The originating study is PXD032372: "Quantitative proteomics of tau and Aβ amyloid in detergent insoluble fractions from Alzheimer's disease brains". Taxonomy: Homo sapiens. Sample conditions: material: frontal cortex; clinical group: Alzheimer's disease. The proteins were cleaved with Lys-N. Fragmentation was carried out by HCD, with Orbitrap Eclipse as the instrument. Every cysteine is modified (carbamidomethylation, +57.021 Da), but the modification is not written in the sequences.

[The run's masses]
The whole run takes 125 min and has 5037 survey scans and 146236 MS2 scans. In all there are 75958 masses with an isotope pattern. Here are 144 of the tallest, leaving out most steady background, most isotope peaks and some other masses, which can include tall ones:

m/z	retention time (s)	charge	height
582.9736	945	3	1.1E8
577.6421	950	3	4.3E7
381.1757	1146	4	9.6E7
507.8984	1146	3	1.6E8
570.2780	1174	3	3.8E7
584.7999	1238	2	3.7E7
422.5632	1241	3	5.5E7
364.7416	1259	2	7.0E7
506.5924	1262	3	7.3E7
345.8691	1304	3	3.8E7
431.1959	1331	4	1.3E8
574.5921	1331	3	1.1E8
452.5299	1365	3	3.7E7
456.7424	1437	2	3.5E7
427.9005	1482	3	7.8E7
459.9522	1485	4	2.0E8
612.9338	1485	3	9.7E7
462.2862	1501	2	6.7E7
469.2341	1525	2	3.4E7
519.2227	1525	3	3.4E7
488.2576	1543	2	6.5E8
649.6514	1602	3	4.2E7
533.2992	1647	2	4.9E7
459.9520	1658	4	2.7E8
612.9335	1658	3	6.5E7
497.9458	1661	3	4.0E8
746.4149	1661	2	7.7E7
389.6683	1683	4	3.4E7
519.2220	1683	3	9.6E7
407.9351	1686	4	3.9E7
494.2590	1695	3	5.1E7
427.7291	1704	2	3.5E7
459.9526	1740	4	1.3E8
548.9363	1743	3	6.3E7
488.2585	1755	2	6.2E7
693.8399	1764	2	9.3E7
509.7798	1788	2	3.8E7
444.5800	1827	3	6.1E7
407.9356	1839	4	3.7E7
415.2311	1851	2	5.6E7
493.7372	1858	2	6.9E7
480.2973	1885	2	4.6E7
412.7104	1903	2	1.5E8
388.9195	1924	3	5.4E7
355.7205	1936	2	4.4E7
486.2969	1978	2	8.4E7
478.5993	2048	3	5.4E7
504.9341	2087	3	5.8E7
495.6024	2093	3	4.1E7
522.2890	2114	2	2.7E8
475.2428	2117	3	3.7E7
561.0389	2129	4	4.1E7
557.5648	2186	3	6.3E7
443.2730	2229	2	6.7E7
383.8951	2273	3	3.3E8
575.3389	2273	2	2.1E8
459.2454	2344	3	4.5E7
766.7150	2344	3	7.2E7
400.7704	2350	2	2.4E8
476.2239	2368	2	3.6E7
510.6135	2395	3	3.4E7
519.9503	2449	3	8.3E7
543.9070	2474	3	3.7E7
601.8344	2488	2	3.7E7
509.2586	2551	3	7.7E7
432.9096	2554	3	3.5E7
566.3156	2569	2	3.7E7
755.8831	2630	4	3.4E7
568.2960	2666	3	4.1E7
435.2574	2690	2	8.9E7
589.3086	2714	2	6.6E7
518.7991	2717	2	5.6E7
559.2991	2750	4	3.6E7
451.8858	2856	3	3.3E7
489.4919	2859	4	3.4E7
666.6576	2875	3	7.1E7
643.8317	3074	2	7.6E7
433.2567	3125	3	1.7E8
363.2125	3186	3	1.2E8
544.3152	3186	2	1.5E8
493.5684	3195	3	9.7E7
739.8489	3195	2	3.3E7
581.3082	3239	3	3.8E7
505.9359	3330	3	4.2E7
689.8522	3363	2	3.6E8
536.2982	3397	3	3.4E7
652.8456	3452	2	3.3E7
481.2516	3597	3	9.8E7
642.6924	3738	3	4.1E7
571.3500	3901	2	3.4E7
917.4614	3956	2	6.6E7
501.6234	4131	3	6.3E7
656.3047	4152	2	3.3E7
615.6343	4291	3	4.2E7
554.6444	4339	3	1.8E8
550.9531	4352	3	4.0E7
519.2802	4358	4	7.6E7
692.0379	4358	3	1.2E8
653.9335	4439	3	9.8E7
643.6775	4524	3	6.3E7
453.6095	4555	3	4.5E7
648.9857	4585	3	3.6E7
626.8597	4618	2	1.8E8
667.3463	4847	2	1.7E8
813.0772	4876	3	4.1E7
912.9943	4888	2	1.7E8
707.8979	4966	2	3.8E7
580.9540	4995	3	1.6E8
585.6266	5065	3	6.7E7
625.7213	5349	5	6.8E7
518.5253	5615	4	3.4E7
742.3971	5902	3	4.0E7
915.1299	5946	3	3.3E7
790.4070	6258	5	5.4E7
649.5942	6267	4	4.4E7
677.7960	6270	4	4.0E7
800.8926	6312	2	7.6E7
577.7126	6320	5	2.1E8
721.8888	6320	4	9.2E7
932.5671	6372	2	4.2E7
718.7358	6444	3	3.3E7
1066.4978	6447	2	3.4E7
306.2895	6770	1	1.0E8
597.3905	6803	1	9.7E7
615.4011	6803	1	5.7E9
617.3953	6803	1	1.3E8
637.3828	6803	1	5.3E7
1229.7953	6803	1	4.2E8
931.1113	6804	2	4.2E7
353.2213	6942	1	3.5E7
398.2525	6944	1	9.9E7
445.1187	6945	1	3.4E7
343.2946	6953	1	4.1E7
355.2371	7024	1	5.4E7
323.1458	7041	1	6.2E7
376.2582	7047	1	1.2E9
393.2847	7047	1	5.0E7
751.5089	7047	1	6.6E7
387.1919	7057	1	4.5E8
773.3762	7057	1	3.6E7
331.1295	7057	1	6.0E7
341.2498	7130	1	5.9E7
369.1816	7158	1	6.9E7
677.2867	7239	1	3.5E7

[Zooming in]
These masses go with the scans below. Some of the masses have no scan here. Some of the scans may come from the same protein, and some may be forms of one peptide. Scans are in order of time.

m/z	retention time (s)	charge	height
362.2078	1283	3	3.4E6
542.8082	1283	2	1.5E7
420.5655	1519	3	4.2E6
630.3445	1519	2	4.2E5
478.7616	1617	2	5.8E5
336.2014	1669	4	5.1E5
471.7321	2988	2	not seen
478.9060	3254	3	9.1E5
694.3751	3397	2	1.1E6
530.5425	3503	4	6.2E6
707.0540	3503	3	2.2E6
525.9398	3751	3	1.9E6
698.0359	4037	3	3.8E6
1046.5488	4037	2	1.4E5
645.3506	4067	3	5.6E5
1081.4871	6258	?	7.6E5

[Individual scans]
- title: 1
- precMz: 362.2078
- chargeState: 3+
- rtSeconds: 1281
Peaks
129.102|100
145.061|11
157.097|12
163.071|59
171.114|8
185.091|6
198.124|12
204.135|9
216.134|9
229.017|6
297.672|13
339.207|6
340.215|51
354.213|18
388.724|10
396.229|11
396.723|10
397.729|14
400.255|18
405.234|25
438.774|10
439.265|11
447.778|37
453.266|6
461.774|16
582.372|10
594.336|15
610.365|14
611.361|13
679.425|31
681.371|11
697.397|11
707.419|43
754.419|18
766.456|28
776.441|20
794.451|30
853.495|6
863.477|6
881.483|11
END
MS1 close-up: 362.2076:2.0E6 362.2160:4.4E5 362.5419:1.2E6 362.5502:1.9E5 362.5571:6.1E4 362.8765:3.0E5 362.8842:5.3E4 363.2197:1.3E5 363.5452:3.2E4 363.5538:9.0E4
Fragment ions:
- 163.071: y2 +SG
- 216.134: b2 +KS
- 157.097: b3^2+ +P
- 405.234: b8^2+
- 461.774: b9^2+ +L
- 145.061: y2-H2O
- 754.419: y8-H2O
- 198.124: b2-H2O
- 396.229: b8-H2O^2+
- 396.723: b8-NH3^2+
- 453.266: b9-NH3^2+
- 594.336: PPVRGS internal
- 610.365: PVRGSL internal
Interpretation: KSPPVRGSLSG
Confidence in the match: 90%
Not ruled out: none close

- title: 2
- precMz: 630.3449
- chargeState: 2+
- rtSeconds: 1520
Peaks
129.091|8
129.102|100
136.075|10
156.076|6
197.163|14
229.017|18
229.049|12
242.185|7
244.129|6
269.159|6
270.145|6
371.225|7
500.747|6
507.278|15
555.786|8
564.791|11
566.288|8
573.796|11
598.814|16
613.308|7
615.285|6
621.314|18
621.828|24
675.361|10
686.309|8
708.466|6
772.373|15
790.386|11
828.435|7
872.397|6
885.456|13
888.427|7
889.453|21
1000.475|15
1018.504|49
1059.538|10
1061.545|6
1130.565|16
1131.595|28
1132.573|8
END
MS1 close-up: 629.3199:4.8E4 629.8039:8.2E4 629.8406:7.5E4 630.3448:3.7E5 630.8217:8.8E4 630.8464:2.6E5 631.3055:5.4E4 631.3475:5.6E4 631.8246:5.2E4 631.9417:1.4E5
Fragment ions:
- 675.361: y6
- 790.386: y7 +D
- 889.453: y8 +V
- 1018.504: y9 +E
- 566.288: y10^2+ +I
- 242.185: b2 +KI
- 371.225: b3 +E
- 828.435: b7
- 885.456: b8 +G
- 507.278: b9^2+ +K
- 564.791: b10^2+ +D
- 772.373: y7-H2O
- 1000.475: y9-H2O
- 500.747: y9-H2O^2+
- 555.786: b10-H2O^2+
- 621.828: parent-NH3^2+
- 244.129: DK internal
Interpretation: KIEVDKN(+0.98)GKDL
Confidence in the match: 99%
Not ruled out: none close

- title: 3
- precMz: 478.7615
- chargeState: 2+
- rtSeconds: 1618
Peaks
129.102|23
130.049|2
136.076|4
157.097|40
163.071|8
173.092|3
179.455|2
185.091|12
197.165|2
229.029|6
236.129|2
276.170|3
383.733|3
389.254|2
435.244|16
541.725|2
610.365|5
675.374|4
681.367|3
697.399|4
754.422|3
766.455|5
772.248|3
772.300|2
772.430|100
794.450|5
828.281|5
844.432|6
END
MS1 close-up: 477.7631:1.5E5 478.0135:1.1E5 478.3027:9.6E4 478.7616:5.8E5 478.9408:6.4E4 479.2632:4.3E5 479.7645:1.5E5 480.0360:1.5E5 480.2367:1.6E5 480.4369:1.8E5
Fragment ions:
- 163.071: y2 +SG
- 675.374: y7
- 772.430: y8 +P
- 435.244: y9^2+ +P
- 185.091: b2 +SP
- 681.367: b7
- 794.450: b8 +L
- 754.422: y8-H2O
- 157.097: a2
- 766.455: a8
- 610.365: PVRGSL internal
Interpretation: SPPVRGSLSG
Confidence in the match: 99%
Not ruled out: none close

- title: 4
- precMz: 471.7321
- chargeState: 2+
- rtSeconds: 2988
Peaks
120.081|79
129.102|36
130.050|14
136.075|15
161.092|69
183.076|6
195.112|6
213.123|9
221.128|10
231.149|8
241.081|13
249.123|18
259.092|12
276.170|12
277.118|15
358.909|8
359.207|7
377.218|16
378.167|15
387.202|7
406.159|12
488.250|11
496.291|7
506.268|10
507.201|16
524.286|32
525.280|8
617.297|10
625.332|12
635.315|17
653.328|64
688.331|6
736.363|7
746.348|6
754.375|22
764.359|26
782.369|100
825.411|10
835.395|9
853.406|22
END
Fragment ions:
- 161.092: y2 +AA
- 276.170: b2 +KF
- 377.218: b3 +T
- 524.286: b4 +F
- 653.328: b5 +E
- 782.369: b6 +E
- 853.406: b7 +A
- 359.207: b3-H2O
- 635.315: b5-H2O
- 764.359: b6-H2O
- 835.395: b7-H2O
- 496.291: a4
- 625.332: a5
- 754.375: a6
- 825.411: a7
- 221.128: FT-CO internal
- 241.081: EE-H2O internal
- 249.123: FT internal
- 259.092: EE internal
- 277.118: FE internal
- 378.167: TFE internal
- 406.159: FEE internal
- 120.081: immonium F
Interpretation: KFTFEEAA
Confidence in the match: 99%
Not ruled out: none close

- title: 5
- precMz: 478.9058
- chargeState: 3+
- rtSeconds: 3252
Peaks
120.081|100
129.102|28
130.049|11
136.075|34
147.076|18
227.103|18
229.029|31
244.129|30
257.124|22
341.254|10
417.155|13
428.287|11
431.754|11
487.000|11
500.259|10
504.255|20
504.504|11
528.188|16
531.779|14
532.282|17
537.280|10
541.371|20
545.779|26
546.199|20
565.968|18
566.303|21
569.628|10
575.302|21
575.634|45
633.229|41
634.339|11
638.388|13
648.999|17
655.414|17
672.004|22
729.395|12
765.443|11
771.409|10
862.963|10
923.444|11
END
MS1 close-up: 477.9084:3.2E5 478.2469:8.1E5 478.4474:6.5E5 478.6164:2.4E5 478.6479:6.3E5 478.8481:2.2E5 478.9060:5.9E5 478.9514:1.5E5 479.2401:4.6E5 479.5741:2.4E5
Fragment ions:
- 257.124: y2 +HT
- 417.155: y3 +C
- 546.199: y4 +E
- 633.229: y5 +S
- 341.254: b3 +KVL
- 428.287: b4 +S
- 541.371: b5 +L
- 655.414: b6 +N
- 528.188: y4-H2O
- 638.388: b6-NH3
- 120.081: immonium F
Interpretation: KVLSLNFSECHT
Confidence in the match: 99%
Not ruled out: none close

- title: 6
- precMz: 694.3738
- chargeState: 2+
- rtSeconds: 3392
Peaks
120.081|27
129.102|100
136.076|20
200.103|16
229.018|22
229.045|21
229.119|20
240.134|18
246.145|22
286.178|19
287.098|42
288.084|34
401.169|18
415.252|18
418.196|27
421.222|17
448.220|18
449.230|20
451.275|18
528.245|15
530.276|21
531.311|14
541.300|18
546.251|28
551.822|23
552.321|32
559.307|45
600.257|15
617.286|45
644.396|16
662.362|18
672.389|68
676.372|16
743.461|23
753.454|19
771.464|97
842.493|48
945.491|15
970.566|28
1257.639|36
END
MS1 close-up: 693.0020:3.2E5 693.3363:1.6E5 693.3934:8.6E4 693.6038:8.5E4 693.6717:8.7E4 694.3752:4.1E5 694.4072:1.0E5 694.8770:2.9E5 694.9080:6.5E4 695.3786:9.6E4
Fragment ions:
- 246.145: y2 +NI
- 418.196: y4 +N(+0.98)G
- 546.251: y5 +Q
- 617.286: y6 +A
- 559.307: b5
- 672.389: b6 +L
- 771.464: b7 +V
- 842.493: b8 +A
- 970.566: b9 +Q
- 229.119: y2-NH3
- 401.169: y4-NH3
- 600.257: y6-NH3
- 240.134: b2-H2O
- 541.300: b5-H2O
- 753.454: b7-H2O
- 531.311: a5
- 644.396: a6
- 743.461: a7
- 200.103: AQ internal
- 287.098: N(+0.98)GN internal
- 415.252: TTVL internal
Interpretation: KETTVLVAQN(+0.98)GNI
Confidence in the match: 90%
Not ruled out: none close

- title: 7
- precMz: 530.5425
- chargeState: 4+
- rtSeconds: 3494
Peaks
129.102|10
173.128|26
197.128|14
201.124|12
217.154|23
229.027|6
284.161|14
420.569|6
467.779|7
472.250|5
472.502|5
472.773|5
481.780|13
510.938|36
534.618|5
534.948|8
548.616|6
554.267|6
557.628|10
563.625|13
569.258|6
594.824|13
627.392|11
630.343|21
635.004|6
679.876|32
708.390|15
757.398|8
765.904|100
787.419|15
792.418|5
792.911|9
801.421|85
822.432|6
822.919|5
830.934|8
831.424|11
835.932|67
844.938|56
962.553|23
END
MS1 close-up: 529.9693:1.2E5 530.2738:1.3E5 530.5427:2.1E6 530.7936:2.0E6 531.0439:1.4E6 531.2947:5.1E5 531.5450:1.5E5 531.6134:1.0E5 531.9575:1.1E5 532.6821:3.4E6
Fragment ions:
- 217.154: y2 +VV
- 627.392: b6
- 962.553: b9 +PTH
- 481.780: b9^2+
- 594.824: b11^2+ +PE
- 630.343: b12^2+ +A
- 420.569: b12^3+
- 679.876: b13^2+ +V
- 708.390: b14^2+ +G
- 765.904: b15^2+ +D
- 510.938: b15^3+
- 801.421: b16^2+ +A
- 534.618: b16^3+
- 844.938: b17^2+ +S
- 563.625: b17^3+
- 635.004: b19^3+ +LT
- 787.419: y16-H2O^2+
- 830.934: y17-H2O^2+
- 472.773: b9-H2O^2+
- 757.398: b15-NH3^2+
- 792.418: b16-H2O^2+
- 792.911: b16-NH3^2+
- 835.932: b17-H2O^2+
- 173.128: SL-CO internal
- 197.128: VP internal
- 201.124: SL internal
- 284.161: SVP internal
- 569.258: PEAVGD internal
- 534.948: b16^3+ iso1
Interpretation: KGRVSVPTHPEAVGDASLTVV
Confidence in the match: 99%
Not ruled out: none close

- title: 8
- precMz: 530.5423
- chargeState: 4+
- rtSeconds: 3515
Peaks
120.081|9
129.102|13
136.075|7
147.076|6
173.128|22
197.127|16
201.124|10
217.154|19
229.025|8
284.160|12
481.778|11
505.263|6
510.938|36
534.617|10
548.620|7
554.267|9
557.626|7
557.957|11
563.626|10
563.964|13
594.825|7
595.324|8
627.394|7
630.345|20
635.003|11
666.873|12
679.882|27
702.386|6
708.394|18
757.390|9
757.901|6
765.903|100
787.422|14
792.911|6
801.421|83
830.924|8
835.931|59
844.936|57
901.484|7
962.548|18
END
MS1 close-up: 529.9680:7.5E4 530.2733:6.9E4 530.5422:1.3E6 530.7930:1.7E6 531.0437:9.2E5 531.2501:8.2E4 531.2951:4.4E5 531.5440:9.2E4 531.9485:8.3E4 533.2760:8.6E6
Same precursor as scan 7 and at about the same time. Recurring here: scan 7's b15^2+, b15^3+, b16^2+, b16^3+, b17^2+, b17^3+, b19^3+ and y2.
Fragment ions:
- 217.154: y2 +VV
- 627.394: b6
- 962.548: b9 +PTH
- 481.778: b9^2+
- 594.825: b11^2+ +PE
- 630.345: b12^2+ +A
- 679.882: b13^2+ +V
- 708.394: b14^2+ +G
- 765.903: b15^2+ +D
- 510.938: b15^3+
- 801.421: b16^2+ +A
- 534.617: b16^3+
- 844.936: b17^2+ +S
- 563.626: b17^3+
- 901.484: b18^2+ +L
- 635.003: b19^3+ +T
- 787.422: y16-H2O^2+
- 830.924: y17-H2O^2+
- 757.390: b15-NH3^2+
- 792.911: b16-NH3^2+
- 835.931: b17-H2O^2+
- 173.128: SL-CO internal
- 197.127: VP internal
- 201.124: SL internal
- 284.160: SVP internal
- 563.964: b17^3+ iso1
- 595.324: b11^2+ iso1
Interpretation: KGRVSVPTHPEAVGDASLTVV
Confidence in the match: 99%
Not ruled out: none close

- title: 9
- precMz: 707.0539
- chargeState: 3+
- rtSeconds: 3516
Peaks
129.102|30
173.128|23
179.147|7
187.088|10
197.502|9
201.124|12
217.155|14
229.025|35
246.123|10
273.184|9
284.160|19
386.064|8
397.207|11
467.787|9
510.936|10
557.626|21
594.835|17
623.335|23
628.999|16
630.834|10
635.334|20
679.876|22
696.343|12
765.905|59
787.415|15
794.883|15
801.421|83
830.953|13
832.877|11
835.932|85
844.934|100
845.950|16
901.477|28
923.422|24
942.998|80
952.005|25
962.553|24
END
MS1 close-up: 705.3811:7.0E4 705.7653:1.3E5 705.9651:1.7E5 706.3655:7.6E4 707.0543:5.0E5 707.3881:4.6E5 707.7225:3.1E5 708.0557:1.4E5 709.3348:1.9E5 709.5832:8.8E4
The same neutral mass as scan 8, in a different charge state and at about the same time. The peaks in common include that scan's b9, b11^2+, b13^2+, b15^2+, b16^2+, b17^2+, b18^2+ and y2.
Fragment ions:
- 217.155: y2 +VV
- 962.553: b9
- 594.835: b11^2+ +PE
- 679.876: b13^2+ +AV
- 765.905: b15^2+ +GD
- 801.421: b16^2+ +A
- 844.934: b17^2+ +S
- 901.477: b18^2+ +L
- 952.005: b19^2+ +T
- 787.415: y16-H2O^2+
- 835.932: b17-H2O^2+
- 942.998: b19-H2O^2+
- 173.128: SL-CO internal
- 201.124: SL internal
- 284.160: SVP internal
- 397.207: PEAV internal
Interpretation: KGRVSVPTHPEAVGDASLTVV
Confidence in the match: 90%
Not ruled out: none close

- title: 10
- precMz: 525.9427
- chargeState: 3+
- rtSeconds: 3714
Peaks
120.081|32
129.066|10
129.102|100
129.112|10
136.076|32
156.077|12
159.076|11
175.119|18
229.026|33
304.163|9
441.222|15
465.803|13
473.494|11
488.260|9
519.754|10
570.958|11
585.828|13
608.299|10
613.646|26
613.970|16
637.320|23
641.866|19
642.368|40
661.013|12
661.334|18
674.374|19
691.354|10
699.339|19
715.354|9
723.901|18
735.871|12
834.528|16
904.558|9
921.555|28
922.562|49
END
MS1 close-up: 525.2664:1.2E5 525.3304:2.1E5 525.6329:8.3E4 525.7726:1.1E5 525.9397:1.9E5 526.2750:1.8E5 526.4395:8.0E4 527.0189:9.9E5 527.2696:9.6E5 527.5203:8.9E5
Fragment ions:
- 175.119: y1 +R
- 304.163: y2 +E
- 674.374: y5 +LKE
- 129.102: b2^2+ +KK
- 715.354: y11-H2O^2+
- 129.112: immonium R
Interpretation: KKEQEQMLKEER
Confidence in the match: 85%
Not ruled out: none close

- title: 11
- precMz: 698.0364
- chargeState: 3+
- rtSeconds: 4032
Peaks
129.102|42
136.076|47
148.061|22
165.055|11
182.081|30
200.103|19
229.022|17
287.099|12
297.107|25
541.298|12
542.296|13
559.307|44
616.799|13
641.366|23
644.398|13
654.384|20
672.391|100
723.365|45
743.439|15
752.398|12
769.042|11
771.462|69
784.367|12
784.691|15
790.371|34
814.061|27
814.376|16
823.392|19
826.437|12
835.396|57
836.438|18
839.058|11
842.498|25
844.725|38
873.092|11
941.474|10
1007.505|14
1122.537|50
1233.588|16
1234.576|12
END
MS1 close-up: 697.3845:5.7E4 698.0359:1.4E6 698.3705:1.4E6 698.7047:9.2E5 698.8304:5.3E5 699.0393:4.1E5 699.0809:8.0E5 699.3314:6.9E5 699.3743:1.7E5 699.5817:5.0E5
Compared with scan 6, the neutral mass is about 704.35 Da heavier. Recurring here: that scan's b5, b6, b7 and b8. Moved by the same mass: scan 6's y4 to 1122.537 (y10 here).
Fragment ions:
- 182.081: y1 +Y
- 297.107: y2 +D
- 723.365: y6
- 836.438: y7 +I
- 1007.505: y9 +GN
- 1122.537: y10 +N(+0.98)
- 559.307: b5
- 672.391: b6 +L
- 771.462: b7 +V
- 842.498: b8 +A
- 616.799: y11-H2O^2+
- 541.298: b5-H2O
- 654.384: b6-H2O
- 644.398: a6
- 200.103: AQ internal
- 287.099: N(+0.98)GN internal
- 136.076: immonium Y
Interpretation: KETTVLVAQN(+0.98)GNIKIGQDY
Confidence in the match: 98%
Not ruled out: none close

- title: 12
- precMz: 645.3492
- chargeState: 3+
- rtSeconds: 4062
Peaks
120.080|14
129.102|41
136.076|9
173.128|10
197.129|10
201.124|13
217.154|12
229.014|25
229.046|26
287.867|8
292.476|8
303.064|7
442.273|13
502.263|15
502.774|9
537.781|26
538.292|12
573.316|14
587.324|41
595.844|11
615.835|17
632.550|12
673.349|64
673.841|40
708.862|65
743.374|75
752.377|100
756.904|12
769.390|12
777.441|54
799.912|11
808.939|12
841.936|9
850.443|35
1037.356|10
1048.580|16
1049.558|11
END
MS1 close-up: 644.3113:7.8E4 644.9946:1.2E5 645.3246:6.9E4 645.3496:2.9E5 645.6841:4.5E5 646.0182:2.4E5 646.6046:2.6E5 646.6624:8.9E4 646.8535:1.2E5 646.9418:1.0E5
Against scan 9, the neutral mass is about 185.11 Da lighter. Shared peaks include that scan's y2. Shifted by that mass, divided by the ion's charge: that scan's b9 to 777.441 (b7 here), b13^2+ to 587.324 (b11^2+ here), b15^2+ to 673.349 (b13^2+ here), b16^2+ to 708.862 (b14^2+ here), b17^2+ to 752.377 (b15^2+ here).
Fragment ions:
- 217.154: y2 +VV
- 442.273: b4
- 777.441: b7 +PTH
- 502.263: b9^2+ +PE
- 537.781: b10^2+ +A
- 587.324: b11^2+ +V
- 615.835: b12^2+ +G
- 673.349: b13^2+ +D
- 708.862: b14^2+ +A
- 752.377: b15^2+ +S
- 808.939: b16^2+ +L
- 120.080: b2-NH3^2+
- 743.374: b15-H2O^2+
- 799.912: b16-H2O^2+
- 850.443: b17-H2O^2+
- 173.128: SL-CO internal
- 197.129: VP internal
- 201.124: SL internal
Interpretation: RVSVPTHPEAVGDASLTVV
Confidence in the match: 99%
Not ruled out: none close

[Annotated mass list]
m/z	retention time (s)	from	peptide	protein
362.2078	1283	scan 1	KSPPVRGSLSG	VCAN
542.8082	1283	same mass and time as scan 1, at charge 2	KSPPVRGSLSG	VCAN
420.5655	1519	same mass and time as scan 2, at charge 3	KIEVDKN(+0.98)GKDL	VCAN
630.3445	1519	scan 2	KIEVDKN(+0.98)GKDL	VCAN
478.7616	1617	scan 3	SPPVRGSLSG	VCAN
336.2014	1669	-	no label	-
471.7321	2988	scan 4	KFTFEEAA	VCAN
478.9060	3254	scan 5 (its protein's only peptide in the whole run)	KVLSLNFSECHT	G3BP2 (rests on one peptide)
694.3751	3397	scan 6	KETTVLVAQN(+0.98)GNI	VCAN
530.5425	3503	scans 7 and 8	KGRVSVPTHPEAVGDASLTVV	VCAN
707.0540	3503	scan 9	KGRVSVPTHPEAVGDASLTVV	VCAN
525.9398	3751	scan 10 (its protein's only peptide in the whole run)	KKEQEQMLKEER	CECR2 (rests on one peptide)
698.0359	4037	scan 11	KETTVLVAQN(+0.98)GNIKIGQDY	VCAN
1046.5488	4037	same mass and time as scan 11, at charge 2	KETTVLVAQN(+0.98)GNIKIGQDY	VCAN
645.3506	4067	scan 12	RVSVPTHPEAVGDASLTVV	VCAN
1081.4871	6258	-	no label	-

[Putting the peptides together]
- Scans 1, 2, 3, 4, 6, 7, 8, 9, 11 and 12: 8 peptides of Versican core protein (VCAN, P13611). These scans cover residues 28-38, 68-118 and 260-267 of its 3396 residues.